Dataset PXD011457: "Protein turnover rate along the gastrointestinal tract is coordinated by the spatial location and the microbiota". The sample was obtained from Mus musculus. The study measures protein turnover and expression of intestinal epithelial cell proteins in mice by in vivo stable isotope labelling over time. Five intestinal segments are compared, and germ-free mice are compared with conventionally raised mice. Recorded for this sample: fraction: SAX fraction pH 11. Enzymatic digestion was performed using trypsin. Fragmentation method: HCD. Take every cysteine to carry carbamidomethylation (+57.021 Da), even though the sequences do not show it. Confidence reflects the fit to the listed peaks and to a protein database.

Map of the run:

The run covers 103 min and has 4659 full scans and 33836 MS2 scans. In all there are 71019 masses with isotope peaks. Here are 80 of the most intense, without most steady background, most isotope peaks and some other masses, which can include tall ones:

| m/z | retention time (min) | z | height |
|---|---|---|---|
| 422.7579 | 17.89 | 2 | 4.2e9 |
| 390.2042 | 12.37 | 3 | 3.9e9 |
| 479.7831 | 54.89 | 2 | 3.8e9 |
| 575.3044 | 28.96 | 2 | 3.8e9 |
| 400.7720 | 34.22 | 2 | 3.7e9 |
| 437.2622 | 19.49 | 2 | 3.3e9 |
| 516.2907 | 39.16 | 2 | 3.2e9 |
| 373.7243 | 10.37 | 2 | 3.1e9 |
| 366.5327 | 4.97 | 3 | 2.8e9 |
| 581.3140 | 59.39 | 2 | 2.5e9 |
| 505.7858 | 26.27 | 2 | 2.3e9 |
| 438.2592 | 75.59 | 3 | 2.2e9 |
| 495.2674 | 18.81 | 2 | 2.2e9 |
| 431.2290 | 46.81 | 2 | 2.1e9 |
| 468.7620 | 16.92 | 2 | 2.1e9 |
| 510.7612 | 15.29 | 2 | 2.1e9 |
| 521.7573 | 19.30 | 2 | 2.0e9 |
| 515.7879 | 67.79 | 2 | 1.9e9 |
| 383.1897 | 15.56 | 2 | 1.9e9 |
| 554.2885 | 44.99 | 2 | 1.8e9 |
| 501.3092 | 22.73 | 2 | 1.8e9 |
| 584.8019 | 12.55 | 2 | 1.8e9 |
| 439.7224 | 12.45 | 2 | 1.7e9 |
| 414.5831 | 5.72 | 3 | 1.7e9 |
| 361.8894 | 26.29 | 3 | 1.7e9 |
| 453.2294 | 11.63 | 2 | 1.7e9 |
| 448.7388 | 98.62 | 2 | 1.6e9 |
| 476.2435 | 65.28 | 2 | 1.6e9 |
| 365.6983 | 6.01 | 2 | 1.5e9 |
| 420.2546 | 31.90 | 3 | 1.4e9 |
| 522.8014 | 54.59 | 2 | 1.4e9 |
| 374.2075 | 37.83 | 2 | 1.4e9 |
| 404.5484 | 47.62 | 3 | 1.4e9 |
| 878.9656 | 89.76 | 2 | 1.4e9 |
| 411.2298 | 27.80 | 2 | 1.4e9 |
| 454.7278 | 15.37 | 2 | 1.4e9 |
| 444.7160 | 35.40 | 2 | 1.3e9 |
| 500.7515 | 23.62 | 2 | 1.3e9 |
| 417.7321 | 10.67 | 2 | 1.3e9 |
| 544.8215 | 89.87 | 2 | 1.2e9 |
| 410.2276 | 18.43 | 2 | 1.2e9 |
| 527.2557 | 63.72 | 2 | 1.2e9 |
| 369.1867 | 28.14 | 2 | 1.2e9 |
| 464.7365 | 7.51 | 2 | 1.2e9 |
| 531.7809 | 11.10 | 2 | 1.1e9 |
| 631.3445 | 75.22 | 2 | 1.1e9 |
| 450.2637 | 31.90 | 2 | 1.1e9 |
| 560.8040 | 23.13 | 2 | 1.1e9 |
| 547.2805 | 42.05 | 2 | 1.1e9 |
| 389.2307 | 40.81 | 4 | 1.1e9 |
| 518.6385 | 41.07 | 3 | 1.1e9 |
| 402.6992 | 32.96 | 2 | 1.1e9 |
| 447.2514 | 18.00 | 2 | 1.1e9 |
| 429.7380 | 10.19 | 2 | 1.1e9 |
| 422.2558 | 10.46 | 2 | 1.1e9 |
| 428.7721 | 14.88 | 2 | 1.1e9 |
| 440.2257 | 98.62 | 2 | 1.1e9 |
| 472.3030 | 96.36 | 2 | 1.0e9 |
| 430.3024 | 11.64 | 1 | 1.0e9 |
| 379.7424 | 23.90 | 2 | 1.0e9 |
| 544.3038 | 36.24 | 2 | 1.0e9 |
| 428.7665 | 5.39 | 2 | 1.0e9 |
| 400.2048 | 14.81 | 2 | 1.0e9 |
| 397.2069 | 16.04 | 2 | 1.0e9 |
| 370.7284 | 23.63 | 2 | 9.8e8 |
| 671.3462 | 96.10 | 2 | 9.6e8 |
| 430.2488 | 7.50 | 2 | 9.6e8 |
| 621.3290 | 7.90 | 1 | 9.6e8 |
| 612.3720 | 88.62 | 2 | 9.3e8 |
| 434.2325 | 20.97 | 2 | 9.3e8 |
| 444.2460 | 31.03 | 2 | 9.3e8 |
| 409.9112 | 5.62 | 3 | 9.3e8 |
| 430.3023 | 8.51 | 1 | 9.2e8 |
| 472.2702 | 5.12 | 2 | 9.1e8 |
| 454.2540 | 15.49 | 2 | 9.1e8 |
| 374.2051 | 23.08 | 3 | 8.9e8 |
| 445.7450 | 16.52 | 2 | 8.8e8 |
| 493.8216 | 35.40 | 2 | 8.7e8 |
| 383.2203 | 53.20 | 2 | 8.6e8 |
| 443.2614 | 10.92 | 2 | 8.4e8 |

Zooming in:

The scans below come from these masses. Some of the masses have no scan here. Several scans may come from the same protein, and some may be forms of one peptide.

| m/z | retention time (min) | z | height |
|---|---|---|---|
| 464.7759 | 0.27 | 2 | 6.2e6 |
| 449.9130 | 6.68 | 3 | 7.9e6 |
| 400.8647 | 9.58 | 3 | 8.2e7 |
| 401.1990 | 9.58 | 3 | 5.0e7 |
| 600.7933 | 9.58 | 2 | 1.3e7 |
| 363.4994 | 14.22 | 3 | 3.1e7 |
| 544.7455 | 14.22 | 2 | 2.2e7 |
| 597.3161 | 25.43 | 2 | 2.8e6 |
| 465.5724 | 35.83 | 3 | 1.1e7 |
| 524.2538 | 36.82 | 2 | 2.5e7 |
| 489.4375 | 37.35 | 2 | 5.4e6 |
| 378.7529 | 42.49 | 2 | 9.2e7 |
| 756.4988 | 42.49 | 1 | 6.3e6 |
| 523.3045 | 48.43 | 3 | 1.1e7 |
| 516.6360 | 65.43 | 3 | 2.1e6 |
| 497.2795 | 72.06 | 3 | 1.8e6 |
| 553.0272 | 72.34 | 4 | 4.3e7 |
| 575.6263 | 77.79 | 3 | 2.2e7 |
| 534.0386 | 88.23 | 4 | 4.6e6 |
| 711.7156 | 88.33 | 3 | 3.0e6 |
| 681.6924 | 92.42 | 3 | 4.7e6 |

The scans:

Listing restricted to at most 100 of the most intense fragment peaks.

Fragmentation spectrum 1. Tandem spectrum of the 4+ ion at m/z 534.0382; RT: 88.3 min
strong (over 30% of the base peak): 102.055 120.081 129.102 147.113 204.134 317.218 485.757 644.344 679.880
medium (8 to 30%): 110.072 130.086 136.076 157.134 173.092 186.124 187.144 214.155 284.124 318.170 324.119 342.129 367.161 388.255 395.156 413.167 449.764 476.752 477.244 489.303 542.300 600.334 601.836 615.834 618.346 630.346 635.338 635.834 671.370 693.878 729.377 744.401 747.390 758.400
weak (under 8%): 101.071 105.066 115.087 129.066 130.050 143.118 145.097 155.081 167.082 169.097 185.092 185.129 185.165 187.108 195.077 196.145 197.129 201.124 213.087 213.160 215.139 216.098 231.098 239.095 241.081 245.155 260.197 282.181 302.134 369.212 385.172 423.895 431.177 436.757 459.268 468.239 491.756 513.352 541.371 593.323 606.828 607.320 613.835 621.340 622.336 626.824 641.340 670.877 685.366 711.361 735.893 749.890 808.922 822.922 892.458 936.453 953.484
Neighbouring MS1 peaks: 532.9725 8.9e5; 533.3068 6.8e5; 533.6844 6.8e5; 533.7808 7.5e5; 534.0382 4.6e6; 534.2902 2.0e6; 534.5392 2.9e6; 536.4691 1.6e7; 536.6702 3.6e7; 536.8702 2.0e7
Identified fragments: 147.113 (y1), 204.134 (y2), 317.218 (y3), 388.255 (y4), 489.303 (y5), 245.155 (y5²⁺), 618.346 (y6), 747.390 (y7), 485.757 (b8²⁺), 542.300 (b9²⁺), 615.834 (b10²⁺), 644.344 (b11²⁺), 693.878 (b12²⁺), 758.400 (b13²⁺), 822.922 (b14²⁺), 129.102 (y1-H2O), 130.086 (y1-NH3), 186.124 (y2-H2O), 187.108 (y2-NH3), 600.334 (y6-H2O), 729.377 (y7-H2O), 953.484 (b8-NH3), 476.752 (b8-H2O²⁺), 477.244 (b8-NH3²⁺), 606.828 (b10-H2O²⁺), 607.320 (b10-NH3²⁺), 635.338 (b11-H2O²⁺), 635.834 (b11-NH3²⁺), 685.366 (b12-NH3²⁺), 749.890 (b13-NH3²⁺), 101.071 (a1), 214.155 (a2), 145.097 (int. TA-CO), 155.081 (int. TA-H2O), 157.134 (int. LA-CO), 173.092 (int. TA), 185.129 (int. LA), 213.087 (int. ET-H2O), 231.098 (int. ET), 284.124 (int. ETA-H2O), 302.134 (int. ETA), 431.177 (int. EETA), 102.055 (imm E), 120.081 (imm F)
Call: QLAERRTDIFGVEETAIGK
Confidence in the match: 0.99
Source protein: Splicing factor 3A subunit 1 (Sf3a1, Q8K4Z5)

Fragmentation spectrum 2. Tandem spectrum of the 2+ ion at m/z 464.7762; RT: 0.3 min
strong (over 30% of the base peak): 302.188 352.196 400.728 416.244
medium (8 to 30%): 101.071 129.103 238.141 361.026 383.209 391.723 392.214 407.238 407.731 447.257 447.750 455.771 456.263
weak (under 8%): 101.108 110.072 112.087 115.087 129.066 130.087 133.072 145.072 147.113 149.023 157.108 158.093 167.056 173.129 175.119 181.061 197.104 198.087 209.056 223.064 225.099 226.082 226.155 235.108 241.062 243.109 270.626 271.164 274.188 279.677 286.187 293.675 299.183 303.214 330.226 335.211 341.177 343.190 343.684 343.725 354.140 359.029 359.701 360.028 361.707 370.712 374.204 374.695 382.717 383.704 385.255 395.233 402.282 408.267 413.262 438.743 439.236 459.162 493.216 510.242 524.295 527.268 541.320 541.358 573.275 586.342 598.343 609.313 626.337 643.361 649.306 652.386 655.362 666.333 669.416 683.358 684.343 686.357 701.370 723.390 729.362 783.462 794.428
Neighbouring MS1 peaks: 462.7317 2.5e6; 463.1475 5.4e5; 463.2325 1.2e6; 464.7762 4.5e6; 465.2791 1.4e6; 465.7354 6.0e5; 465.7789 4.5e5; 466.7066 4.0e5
Identified fragments: 147.113 (y1), 303.214 (y2), 402.282 (y3), 343.725 (y5²⁺), 243.109 (b2), 527.268 (b4), 626.337 (b5), 391.723 (b6²⁺), 129.103 (y1-H2O), 130.087 (y1-NH3), 286.187 (y2-NH3), 385.255 (y3-NH3), 541.358 (y4-NH3), 669.416 (y5-NH3), 335.211 (y5-NH3²⁺), 783.462 (y6-NH3), 225.099 (b2-H2O), 226.082 (b2-NH3), 354.140 (b3-NH3), 510.242 (b4-NH3), 609.313 (b5-NH3), 382.717 (b6-H2O²⁺), 383.209 (b6-NH3²⁺), 101.071 (a1), 598.343 (a5), 455.771 (parent-H2O²⁺), 456.263 (parent-NH3²⁺), 101.108 (imm K), 112.087 (imm R-NH3)
Call: QNQRVRK
Confidence in the match: 0.90
Source protein: Transducin beta-like protein 2 (Tbl2, Q9R099)

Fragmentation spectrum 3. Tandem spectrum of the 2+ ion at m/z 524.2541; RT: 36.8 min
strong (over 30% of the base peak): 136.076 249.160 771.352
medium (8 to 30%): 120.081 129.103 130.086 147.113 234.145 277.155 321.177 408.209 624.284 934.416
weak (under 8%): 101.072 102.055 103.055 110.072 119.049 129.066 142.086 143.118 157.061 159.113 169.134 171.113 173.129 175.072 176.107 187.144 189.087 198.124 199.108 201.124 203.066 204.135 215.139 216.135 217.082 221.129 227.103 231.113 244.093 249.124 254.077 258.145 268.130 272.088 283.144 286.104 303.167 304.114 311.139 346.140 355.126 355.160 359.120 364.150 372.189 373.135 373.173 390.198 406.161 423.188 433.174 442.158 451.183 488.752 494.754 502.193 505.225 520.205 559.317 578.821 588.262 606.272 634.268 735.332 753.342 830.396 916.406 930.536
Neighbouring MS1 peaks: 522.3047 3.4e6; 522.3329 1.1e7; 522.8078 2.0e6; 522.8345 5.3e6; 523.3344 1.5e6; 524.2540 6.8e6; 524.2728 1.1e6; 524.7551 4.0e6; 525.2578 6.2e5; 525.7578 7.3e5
Identified fragments: 147.113 (y1), 234.145 (y2), 321.177 (y3), 408.209 (y4), 624.284 (y6), 771.352 (y7), 934.416 (y8), 277.155 (b2), 129.103 (y1-H2O), 130.086 (y1-NH3), 216.135 (y2-H2O), 303.167 (y3-H2O), 390.198 (y4-H2O), 505.225 (y5-H2O), 606.272 (y6-H2O), 753.342 (y7-H2O), 916.406 (y8-H2O), 249.160 (a2), 157.061 (int. SS-H2O), 175.072 (int. SS), 189.087 (int. TD-CO), 203.066 (int. DS), 217.082 (int. TD), 221.129 (int. FT-CO), 231.113 (int. FT-H2O), 249.124 (int. FT), 283.144 (int. YF-CO), 286.104 (int. TDS-H2O), 304.114 (int. TDS), 311.139 (int. YF), 346.140 (int. FTD-H2O), 364.150 (int. FTD), 451.183 (int. FTDS), 120.081 (imm F), 136.076 (imm Y)
Call: IYFTDSSSK
Confidence in the match: 0.99
Source protein: Adipocyte plasma membrane-associated protein (Apmap, Q9D7N9)

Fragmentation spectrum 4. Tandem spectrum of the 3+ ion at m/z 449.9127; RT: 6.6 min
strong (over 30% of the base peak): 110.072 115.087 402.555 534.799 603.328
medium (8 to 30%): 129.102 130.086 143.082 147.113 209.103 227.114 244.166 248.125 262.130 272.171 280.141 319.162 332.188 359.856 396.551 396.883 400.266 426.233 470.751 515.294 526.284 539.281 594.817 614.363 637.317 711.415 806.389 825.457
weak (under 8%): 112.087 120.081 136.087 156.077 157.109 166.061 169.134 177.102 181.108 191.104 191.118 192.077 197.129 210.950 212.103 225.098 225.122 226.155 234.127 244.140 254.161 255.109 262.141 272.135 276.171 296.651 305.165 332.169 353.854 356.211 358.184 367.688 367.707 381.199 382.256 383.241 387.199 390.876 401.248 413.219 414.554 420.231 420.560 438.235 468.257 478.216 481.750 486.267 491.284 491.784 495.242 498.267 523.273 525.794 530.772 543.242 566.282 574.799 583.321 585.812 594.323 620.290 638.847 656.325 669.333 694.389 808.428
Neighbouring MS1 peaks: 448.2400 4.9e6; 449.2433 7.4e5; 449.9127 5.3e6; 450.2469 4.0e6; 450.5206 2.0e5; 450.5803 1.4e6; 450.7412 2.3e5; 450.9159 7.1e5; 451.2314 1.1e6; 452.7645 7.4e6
Identified fragments: 147.113 (y1), 244.166 (y2), 400.266 (y3), 515.294 (y4), 614.363 (y5), 711.415 (y6), 356.211 (y6²⁺), 825.457 (y7), 491.284 (y8²⁺), 534.799 (y9²⁺), 603.328 (y10²⁺), 402.555 (y10³⁺), 638.847 (y11²⁺), 426.233 (y11³⁺), 143.082 (b2), 280.141 (b3), 523.273 (b5), 262.141 (b5²⁺), 637.317 (b6), 319.162 (b6²⁺), 367.688 (b7²⁺), 129.102 (y1-H2O), 130.086 (y1-NH3), 226.155 (y2-H2O), 382.256 (y3-H2O), 383.241 (y3-NH3), 498.267 (y4-NH3), 694.389 (y6-NH3), 808.428 (y7-NH3), 525.794 (y9-H2O²⁺), 526.284 (y9-NH3²⁺), 594.323 (y10-H2O²⁺), 594.817 (y10-NH3²⁺), 262.130 (b3-H2O), 620.290 (b6-NH3), 115.087 (a2), 169.134 (int. PV-CO), 181.108 (int. AH-CO), 197.129 (int. PV), 209.103 (int. AH), 212.103 (int. NP), 225.098 (int. HS), 244.140 (int. SR), 254.161 (int. RP), 272.135 (int. DR), 358.184 (int. SRN), 381.199 (int. HSR), 468.257 (int. PVDR), 495.242 (int. HSRN), 110.072 (imm H), 112.087 (imm R-NH3), 491.784 (y8²⁺ isotope)
Call: AAHSRNPVDRPK
Confidence in the match: 0.99
Source protein: Ensconsin (Map7, O88735)

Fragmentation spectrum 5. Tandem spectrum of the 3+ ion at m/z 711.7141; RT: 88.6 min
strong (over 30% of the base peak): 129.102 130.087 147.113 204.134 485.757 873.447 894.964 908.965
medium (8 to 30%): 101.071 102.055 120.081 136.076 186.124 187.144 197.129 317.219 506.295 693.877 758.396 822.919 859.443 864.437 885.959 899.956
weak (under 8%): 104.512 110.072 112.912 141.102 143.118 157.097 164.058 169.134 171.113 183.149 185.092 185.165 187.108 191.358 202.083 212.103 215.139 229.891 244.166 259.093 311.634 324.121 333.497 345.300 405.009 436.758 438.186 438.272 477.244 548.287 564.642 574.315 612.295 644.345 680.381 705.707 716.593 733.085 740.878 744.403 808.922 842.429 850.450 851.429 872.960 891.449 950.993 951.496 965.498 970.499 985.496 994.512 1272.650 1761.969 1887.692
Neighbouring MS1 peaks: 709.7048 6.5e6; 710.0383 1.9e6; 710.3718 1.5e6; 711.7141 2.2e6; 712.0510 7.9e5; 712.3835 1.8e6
Same neutral mass as scan 1, at another charge and at about the same time. The peaks in common include that scan's b8²⁺, b11²⁺, b12²⁺, b13²⁺, b14²⁺, y1, y2 and y3.
Identified fragments: 147.113 (y1), 204.134 (y2), 317.219 (y3), 970.499 (b8), 485.757 (b8²⁺), 644.345 (b11²⁺), 693.877 (b12²⁺), 758.396 (b13²⁺), 822.919 (b14²⁺), 873.447 (b15²⁺), 908.965 (b16²⁺), 965.498 (b17²⁺), 129.102 (y1-H2O), 130.087 (y1-NH3), 186.124 (y2-H2O), 187.108 (y2-NH3), 477.244 (b8-NH3²⁺), 864.437 (b15-H2O²⁺), 899.956 (b16-H2O²⁺), 985.496 (b18-NH3²⁺), 101.071 (a1), 705.707 (parent-H2O³⁺), 143.118 (int. IG-CO), 157.097 (int. GV), 171.113 (int. IG), 259.093 (int. EE), 102.055 (imm E), 120.081 (imm F)
Call: QLAERRTDIFGVEETAIGK
Confidence in the match: 0.99
Source protein: Splicing factor 3A subunit 1 (Sf3a1, Q8K4Z5)

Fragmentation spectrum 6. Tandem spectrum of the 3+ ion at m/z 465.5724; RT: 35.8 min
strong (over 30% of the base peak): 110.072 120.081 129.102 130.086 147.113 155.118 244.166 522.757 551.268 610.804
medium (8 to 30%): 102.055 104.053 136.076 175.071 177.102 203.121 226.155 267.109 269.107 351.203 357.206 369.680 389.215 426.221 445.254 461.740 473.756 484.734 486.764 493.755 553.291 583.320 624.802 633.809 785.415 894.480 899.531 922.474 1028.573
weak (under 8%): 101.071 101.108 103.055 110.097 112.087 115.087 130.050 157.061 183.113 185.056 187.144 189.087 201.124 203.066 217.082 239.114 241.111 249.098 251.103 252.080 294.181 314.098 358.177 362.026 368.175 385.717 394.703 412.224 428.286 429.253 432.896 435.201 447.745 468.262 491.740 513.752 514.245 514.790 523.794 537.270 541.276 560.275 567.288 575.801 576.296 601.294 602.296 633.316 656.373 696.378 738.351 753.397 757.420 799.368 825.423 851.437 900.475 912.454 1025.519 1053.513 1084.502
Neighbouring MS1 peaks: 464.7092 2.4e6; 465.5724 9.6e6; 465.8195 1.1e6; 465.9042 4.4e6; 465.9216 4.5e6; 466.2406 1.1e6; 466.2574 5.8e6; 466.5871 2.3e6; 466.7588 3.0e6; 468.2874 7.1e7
Identified fragments: 147.113 (y1), 294.181 (y2), 351.203 (y3), 203.066 (b2), 358.177 (b6²⁺), 522.757 (b9²⁺), 551.268 (b10²⁺), 624.802 (b11²⁺), 129.102 (y1-H2O), 130.086 (y1-NH3), 523.794 (y9-NH3²⁺), 185.056 (b2-H2O), 314.098 (b3-H2O), 799.368 (b7-NH3), 912.454 (b8-NH3), 513.752 (b9-H2O²⁺), 514.245 (b9-NH3²⁺), 1084.502 (b10-NH3), 175.071 (a2), 101.108 (imm K), 102.055 (imm E), 112.087 (imm R-NH3), 120.081 (imm F)
Call: DSEARRTLDGFK
Confidence in the match: 0.90
Source protein: Protein GPR107 (Gpr107, Q8BUV8)
Probably mixed in: VMHETVRDLAPK/3 at m/z 465.92, with 244.166 (y2), 368.175 (b3), 428.286 (y4), 899.531 (y8), 1028.573 (y9)

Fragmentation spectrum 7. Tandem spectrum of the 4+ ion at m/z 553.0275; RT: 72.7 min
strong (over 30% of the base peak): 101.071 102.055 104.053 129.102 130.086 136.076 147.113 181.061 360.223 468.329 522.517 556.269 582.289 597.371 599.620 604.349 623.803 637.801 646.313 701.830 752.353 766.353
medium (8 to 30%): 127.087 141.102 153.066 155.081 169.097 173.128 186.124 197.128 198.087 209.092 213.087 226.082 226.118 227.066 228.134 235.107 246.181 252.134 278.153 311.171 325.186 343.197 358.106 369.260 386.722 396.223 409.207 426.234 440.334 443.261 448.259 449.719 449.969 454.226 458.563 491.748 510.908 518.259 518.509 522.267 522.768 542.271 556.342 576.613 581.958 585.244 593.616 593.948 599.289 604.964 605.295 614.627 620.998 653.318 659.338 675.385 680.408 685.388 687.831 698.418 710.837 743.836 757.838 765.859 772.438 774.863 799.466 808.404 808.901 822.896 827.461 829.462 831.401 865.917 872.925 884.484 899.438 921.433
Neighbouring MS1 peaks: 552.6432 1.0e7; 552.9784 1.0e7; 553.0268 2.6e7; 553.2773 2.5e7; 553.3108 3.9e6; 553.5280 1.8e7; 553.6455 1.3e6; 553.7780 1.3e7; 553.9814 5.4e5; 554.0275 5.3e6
Identified fragments: none
Call: unassigned

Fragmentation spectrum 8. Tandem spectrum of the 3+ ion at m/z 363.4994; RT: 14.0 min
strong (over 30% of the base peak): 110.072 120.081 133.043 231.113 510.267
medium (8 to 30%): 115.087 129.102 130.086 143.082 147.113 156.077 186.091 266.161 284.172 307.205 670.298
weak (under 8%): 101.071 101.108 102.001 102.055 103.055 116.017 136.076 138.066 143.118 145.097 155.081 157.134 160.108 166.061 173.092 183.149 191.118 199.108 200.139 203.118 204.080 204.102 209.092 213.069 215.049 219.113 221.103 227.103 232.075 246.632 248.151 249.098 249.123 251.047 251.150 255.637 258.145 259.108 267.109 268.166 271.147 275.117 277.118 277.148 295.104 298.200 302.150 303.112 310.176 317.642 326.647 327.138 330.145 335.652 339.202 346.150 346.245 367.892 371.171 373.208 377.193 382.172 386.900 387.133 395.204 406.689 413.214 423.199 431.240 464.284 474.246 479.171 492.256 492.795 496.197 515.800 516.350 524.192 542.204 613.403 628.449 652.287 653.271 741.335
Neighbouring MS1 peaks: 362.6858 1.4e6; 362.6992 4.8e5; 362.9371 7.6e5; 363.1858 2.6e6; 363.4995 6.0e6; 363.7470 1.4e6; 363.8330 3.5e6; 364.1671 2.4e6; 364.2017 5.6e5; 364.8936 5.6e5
Identified fragments: 147.113 (y1), 284.172 (y2), 413.214 (y3), 510.267 (y4), 255.637 (y4²⁺), 670.298 (y5), 335.652 (y5²⁺), 741.335 (y6), 371.171 (y6²⁺), 406.689 (y7²⁺), 277.118 (b2), 129.102 (y1-H2O), 130.086 (y1-NH3), 266.161 (y2-H2O), 395.204 (y3-H2O), 492.256 (y4-H2O), 246.632 (y4-H2O²⁺), 652.287 (y5-H2O), 653.271 (y5-NH3), 326.647 (y5-H2O²⁺), 327.138 (y5-NH3²⁺), 259.108 (b2-H2O), 330.145 (b3-H2O), 102.055 (a1), 249.123 (a2), 115.087 (int. AA-CO), 143.082 (int. AA), 191.118 (int. FA-CO), 199.108 (int. PE-CO), 204.080 (int. AC-CO), 209.092 (int. PE-H2O), 219.113 (int. FA), 227.103 (int. PE), 232.075 (int. AC), 249.098 (int. EH-H2O), 267.109 (int. EH), 303.112 (int. AAC), 387.133 (int. CPE), 524.192 (int. CPEH), 101.108 (imm K), 110.072 (imm H), 120.081 (imm F), 133.043 (imm C(cam))
Call: EFAACPEHK
Confidence in the match: 0.99
Source protein: Caspase-1 (Casp1, P29452)

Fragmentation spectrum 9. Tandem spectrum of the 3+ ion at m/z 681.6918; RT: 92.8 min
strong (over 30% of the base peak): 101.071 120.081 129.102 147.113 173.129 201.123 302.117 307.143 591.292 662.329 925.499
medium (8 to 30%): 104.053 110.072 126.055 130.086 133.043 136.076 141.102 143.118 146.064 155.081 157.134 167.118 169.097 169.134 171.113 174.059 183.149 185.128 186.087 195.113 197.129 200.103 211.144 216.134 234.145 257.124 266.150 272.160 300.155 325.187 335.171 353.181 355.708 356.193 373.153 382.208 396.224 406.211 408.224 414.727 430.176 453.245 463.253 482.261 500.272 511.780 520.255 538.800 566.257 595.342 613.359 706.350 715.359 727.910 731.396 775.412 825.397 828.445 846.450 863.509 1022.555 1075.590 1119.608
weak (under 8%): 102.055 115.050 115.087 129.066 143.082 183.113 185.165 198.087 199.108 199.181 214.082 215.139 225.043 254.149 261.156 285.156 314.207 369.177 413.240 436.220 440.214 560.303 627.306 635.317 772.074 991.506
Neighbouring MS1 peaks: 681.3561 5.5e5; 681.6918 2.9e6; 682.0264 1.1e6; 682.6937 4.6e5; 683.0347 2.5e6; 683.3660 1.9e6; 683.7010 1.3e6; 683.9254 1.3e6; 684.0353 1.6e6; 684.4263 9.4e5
Identified fragments: 147.113 (y1), 234.145 (y2), 731.396 (y7), 828.445 (y8), 414.727 (y8²⁺), 925.499 (y9), 463.253 (y9²⁺), 1022.555 (y10), 511.780 (y10²⁺), 1119.608 (y11), 560.303 (y11²⁺), 174.059 (b1), 302.117 (b2), 373.153 (b3), 430.176 (b4), 825.397 (b8), 129.102 (y1-H2O), 130.086 (y1-NH3), 216.134 (y2-H2O), 406.211 (y8-NH3²⁺), 146.064 (a1), 254.149 (int. GPV), 257.124 (int. QAG), 272.160 (int. VAT), 325.187 (int. PVQ), 382.208 (int. GPVQ), 396.224 (int. PVQA), 101.071 (imm Q), 102.055 (imm E), 104.053 (imm M)
Call: [Acetyl]-MQAGPVQAVPPPPPVATESK
Confidence in the match: 0.99
Source protein: Splicing factor 3A subunit 1 (Sf3a1, Q8K4Z5)

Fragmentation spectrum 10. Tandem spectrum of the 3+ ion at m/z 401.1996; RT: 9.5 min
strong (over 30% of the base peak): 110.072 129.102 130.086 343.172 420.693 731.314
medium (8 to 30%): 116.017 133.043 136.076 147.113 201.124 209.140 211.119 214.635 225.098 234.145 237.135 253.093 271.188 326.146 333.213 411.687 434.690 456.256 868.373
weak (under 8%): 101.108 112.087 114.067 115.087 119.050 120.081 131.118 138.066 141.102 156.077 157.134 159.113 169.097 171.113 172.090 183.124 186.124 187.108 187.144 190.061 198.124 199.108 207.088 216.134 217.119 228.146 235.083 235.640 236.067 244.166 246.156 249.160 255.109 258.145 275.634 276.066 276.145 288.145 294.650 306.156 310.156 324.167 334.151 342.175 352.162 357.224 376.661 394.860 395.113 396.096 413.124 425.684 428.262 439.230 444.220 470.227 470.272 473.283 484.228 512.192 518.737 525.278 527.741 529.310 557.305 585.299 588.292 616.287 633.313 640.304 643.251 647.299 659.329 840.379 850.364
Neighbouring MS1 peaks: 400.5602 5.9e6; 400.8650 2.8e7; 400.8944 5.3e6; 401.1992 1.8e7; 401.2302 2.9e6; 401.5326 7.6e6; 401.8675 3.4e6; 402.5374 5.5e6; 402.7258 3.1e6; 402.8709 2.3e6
Identified fragments: 147.113 (y1), 234.145 (y2), 333.213 (y3), 470.272 (y4), 235.640 (y4²⁺), 585.299 (y5), 228.146 (b2), 343.172 (b3), 172.090 (b3²⁺), 456.256 (b4), 616.287 (b5), 731.314 (b6), 868.373 (b7), 434.690 (b7²⁺), 484.228 (b8²⁺), 527.741 (b9²⁺), 129.102 (y1-H2O), 130.086 (y1-NH3), 216.134 (y2-H2O), 217.119 (y2-NH3), 211.119 (b2-NH3), 326.146 (b3-NH3), 439.230 (b4-NH3), 850.364 (b7-H2O), 425.684 (b7-H2O²⁺), 518.737 (b9-H2O²⁺), 428.262 (a4), 588.292 (a5), 840.379 (a7), 394.860 (parent-H2O³⁺), 159.113 (int. VS-CO), 169.097 (int. VS-H2O), 187.108 (int. VS), 209.140 (int. HV-CO), 225.098 (int. DH-CO), 237.135 (int. HV), 253.093 (int. DH), 276.066 (int. CD), 306.156 (int. HVS-H2O), 324.167 (int. HVS), 352.162 (int. DHV), 413.124 (int. CDH), 512.192 (int. CDHV), 101.108 (imm K), 110.072 (imm H), 112.087 (imm R-NH3), 133.043 (imm C(cam))
Call: ARDLCDHVSK picked at isotope +1
Confidence in the match: 0.99
Source protein: Caspase-1 (Casp1, P29452)

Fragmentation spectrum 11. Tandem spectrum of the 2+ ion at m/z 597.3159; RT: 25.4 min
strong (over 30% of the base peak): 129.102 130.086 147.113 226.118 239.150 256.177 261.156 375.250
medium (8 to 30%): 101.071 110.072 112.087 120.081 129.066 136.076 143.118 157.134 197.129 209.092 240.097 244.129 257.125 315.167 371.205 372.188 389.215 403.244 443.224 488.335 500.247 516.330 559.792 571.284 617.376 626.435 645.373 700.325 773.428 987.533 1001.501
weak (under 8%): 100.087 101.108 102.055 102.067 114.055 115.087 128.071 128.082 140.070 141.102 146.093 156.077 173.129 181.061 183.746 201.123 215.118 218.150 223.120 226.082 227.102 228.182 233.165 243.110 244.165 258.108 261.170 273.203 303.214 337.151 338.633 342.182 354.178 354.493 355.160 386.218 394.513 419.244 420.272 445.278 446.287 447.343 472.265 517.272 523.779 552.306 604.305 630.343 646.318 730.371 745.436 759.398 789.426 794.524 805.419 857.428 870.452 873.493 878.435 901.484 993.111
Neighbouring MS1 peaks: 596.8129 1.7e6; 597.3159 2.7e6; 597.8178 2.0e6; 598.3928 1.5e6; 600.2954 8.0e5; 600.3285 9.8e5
Identified fragments: none
Call: unidentified

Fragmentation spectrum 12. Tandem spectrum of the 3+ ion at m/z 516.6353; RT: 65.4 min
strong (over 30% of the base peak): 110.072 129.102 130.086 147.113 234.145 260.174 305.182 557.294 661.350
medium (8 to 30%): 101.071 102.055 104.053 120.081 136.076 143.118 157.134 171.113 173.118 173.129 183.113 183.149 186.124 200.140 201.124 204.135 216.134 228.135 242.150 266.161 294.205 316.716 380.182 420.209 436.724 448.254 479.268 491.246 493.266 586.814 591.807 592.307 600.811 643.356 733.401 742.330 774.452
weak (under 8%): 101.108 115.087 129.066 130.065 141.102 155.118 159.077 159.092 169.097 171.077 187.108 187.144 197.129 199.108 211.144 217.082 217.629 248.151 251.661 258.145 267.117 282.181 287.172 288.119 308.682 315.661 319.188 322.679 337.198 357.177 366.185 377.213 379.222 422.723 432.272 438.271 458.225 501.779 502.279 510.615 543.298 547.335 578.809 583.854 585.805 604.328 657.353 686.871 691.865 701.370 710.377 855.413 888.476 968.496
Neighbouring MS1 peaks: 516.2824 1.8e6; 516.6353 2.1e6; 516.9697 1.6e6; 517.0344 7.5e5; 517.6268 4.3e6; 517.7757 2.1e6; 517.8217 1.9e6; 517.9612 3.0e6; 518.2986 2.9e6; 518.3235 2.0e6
Identified fragments: 147.113 (y1), 204.135 (y2), 305.182 (y3), 420.209 (y4), 491.246 (y5), 604.328 (y6), 661.350 (y7), 888.476 (y9), 266.161 (b2), 337.198 (b3), 217.629 (b4²⁺), 547.335 (b5), 129.102 (y1-H2O), 130.086 (y1-NH3), 186.124 (y2-H2O), 187.108 (y2-NH3), 287.172 (y3-H2O), 248.151 (b2-H2O), 319.188 (b3-H2O), 379.222 (b7-NH3²⁺), 774.452 (parent²⁺), 242.150 (int. GIA), 282.181 (int. API), 288.119 (int. ADT), 357.177 (int. GIAD), 438.271 (int. PIIN), 101.108 (imm K), 110.072 (imm H)
Call: HKAPIINIGIADTGK
Confidence in the match: 0.99
Source protein: Transducin beta-like protein 2 (Tbl2, Q9R099)

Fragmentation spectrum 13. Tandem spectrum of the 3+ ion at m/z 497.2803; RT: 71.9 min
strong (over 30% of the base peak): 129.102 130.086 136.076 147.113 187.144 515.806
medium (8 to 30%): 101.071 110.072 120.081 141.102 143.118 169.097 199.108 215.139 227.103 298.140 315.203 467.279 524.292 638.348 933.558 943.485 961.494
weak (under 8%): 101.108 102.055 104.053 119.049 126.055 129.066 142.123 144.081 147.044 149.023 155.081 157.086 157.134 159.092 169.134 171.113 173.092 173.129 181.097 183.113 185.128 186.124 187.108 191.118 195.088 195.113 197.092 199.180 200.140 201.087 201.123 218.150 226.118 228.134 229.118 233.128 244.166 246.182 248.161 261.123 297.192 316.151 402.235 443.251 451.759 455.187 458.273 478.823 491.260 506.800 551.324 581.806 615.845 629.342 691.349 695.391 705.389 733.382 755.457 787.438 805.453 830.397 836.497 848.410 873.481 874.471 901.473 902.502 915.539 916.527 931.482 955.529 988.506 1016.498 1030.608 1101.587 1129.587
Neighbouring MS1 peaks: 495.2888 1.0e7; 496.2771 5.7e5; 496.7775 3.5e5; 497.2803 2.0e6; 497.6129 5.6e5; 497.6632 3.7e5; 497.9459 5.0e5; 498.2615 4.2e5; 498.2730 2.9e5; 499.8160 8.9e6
Identified fragments: 147.113 (y1), 218.150 (y2), 315.203 (y3), 402.235 (y4), 524.292 (y10²⁺), 581.806 (y11²⁺), 638.348 (y12²⁺), 215.139 (b2), 443.251 (b4), 129.102 (y1-H2O), 130.086 (y1-NH3), 200.140 (y2-H2O), 201.123 (y2-NH3), 297.192 (y3-H2O), 629.342 (y12-H2O²⁺), 187.144 (a2), 298.140 (int. LDS-H2O), 316.151 (int. LDS), 458.273 (int. SLRT), 101.108 (imm K)
Call: TLLDSLRTTSSPAK
Confidence in the match: 0.99
Source protein: RRP12-like protein (Rrp12, Q6P5B0)

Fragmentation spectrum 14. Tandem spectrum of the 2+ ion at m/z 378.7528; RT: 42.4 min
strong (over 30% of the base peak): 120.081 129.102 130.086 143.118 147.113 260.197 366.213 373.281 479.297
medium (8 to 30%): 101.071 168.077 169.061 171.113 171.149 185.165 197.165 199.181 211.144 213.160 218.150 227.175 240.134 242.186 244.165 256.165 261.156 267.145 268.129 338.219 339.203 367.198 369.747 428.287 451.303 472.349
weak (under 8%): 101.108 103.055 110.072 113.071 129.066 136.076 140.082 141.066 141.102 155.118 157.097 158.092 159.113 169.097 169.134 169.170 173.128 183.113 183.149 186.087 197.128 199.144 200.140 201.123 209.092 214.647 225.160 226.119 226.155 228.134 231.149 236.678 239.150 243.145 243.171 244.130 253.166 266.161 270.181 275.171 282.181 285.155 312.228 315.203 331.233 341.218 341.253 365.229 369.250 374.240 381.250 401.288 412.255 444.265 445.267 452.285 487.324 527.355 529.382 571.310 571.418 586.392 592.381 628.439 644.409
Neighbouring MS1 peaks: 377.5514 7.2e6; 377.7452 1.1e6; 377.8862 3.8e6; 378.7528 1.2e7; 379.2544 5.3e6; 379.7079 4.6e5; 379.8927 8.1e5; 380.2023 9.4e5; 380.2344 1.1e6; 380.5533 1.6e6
Identified fragments: 147.113 (y1), 260.197 (y2), 373.281 (y3), 472.349 (y4), 236.678 (y4²⁺), 571.418 (y5), 628.439 (y6), 186.087 (b2), 285.155 (b3), 129.102 (y1-H2O), 130.086 (y1-NH3), 242.186 (y2-H2O), 243.171 (y2-NH3), 168.077 (b2-H2O), 169.061 (b2-NH3), 267.145 (b3-H2O), 268.129 (b3-NH3), 366.213 (b4-H2O), 367.198 (b4-NH3), 479.297 (b5-H2O), 592.381 (b6-H2O), 101.071 (a1), 158.092 (a2), 369.747 (parent-H2O²⁺), 157.097 (int. GV), 171.149 (int. VV-CO), 185.165 (int. VL-CO), 199.144 (int. VV), 199.181 (int. LL-CO), 213.160 (int. VL), 227.175 (int. LL), 256.165 (int. GVV), 312.228 (int. VVL), 369.250 (int. GVVL), 101.108 (imm K)
Call: QGVVLLK
Confidence in the match: 0.99
Source protein: Caspase-1 (Casp1, P29452)

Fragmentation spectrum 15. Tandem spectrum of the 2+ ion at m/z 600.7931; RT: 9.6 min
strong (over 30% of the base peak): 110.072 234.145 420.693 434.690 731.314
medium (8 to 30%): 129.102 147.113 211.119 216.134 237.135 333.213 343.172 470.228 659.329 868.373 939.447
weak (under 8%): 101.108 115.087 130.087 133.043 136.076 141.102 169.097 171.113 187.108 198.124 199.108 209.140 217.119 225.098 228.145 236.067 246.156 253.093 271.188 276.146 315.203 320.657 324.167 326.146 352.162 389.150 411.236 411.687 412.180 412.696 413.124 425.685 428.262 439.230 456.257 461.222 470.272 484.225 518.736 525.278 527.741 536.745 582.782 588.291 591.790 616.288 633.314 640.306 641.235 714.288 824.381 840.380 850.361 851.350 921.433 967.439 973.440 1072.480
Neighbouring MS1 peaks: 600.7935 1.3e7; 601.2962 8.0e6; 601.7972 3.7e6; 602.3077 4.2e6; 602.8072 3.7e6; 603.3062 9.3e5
Identified fragments: 147.113 (y1), 234.145 (y2), 333.213 (y3), 470.272 (y4), 973.440 (y8), 228.145 (b2), 343.172 (b3), 456.257 (b4), 616.288 (b5), 731.314 (b6), 868.373 (b7), 434.690 (b7²⁺), 967.439 (b8), 484.225 (b8²⁺), 527.741 (b9²⁺), 129.102 (y1-H2O), 130.087 (y1-NH3), 216.134 (y2-H2O), 217.119 (y2-NH3), 315.203 (y3-H2O), 211.119 (b2-NH3), 326.146 (b3-NH3), 439.230 (b4-NH3), 714.288 (b6-NH3), 850.361 (b7-H2O), 851.350 (b7-NH3), 425.685 (b7-H2O²⁺), 518.736 (b9-H2O²⁺), 428.262 (a4), 588.291 (a5), 840.380 (a7), 939.447 (a8), 591.790 (parent-H2O²⁺), 169.097 (int. VS-H2O), 187.108 (int. VS), 209.140 (int. HV-CO), 225.098 (int. DH-CO), 237.135 (int. HV), 253.093 (int. DH), 324.167 (int. HVS), 352.162 (int. DHV), 389.150 (int. DLC), 413.124 (int. CDH), 101.108 (imm K), 110.072 (imm H), 133.043 (imm C(cam))
Call: ARDLCDHVSK
Confidence in the match: 0.99
Source protein: Caspase-1 (Casp1, P29452)

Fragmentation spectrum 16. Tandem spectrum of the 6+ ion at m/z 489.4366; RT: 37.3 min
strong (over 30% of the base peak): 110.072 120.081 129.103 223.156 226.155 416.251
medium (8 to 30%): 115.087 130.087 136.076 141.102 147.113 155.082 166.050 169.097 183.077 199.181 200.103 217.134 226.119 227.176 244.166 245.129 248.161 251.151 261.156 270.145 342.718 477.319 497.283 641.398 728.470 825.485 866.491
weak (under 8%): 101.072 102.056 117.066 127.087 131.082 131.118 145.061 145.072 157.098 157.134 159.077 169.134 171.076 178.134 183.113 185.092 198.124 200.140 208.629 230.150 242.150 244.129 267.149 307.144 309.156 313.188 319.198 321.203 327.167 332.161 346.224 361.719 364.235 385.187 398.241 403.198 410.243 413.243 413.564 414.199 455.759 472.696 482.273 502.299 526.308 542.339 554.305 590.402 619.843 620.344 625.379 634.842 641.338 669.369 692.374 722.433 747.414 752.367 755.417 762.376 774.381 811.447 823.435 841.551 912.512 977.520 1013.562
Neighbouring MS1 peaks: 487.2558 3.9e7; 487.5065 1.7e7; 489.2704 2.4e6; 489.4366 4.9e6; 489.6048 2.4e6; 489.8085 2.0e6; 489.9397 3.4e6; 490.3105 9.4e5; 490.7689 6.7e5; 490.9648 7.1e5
Identified fragments: none
Call: none found

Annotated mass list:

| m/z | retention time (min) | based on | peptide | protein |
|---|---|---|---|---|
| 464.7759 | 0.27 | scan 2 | QNQRVRK | Tbl2 |
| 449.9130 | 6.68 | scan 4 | AAHSRNPVDRPK | Map7 |
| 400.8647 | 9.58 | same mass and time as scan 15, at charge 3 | ARDLCDHVSK | Casp1 |
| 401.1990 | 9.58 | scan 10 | ARDLCDHVSK picked at isotope +1 | Casp1 |
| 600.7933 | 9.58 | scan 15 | ARDLCDHVSK | Casp1 |
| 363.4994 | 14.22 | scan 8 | EFAACPEHK | Casp1 |
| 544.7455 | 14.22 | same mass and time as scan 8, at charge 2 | EFAACPEHK | Casp1 |
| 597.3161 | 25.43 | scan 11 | no label | - |
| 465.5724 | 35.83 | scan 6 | DSEARRTLDGFK | Gpr107 |
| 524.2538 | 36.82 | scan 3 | IYFTDSSSK | Apmap |
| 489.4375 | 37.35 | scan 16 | no label | - |
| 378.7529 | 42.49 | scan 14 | QGVVLLK | Casp1 |
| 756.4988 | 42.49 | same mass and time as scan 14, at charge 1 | QGVVLLK | Casp1 |
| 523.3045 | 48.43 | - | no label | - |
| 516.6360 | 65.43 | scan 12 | HKAPIINIGIADTGK | Tbl2 |
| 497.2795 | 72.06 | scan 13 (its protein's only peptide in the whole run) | TLLDSLRTTSSPAK | Rrp12 (rests on one peptide) |
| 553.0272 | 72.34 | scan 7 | no label | - |
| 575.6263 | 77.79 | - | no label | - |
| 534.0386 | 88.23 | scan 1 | QLAERRTDIFGVEETAIGK | Sf3a1 |
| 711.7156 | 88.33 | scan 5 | QLAERRTDIFGVEETAIGK | Sf3a1 |
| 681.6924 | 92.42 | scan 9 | [Acetyl]-MQAGPVQAVPPPPPVATESK | Sf3a1 |

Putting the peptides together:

- Scans 1, 5 and 9: 2 peptides of Splicing factor 3A subunit 1 (Sf3a1, Q8K4Z5). These scans cover residues 1-20 and 466-484 of its 791 residues.
- Scans 2 and 12: 2 peptides of Transducin beta-like protein 2 (Tbl2, Q9R099). These scans cover residues 59-65 and 183-197 of its 442 residues.
- Scans 8, 10, 14 and 15: 3 peptides of Caspase-1 (Casp1, P29452). These scans cover residues 54-63, 216-224 and 289-295 of its 402 residues.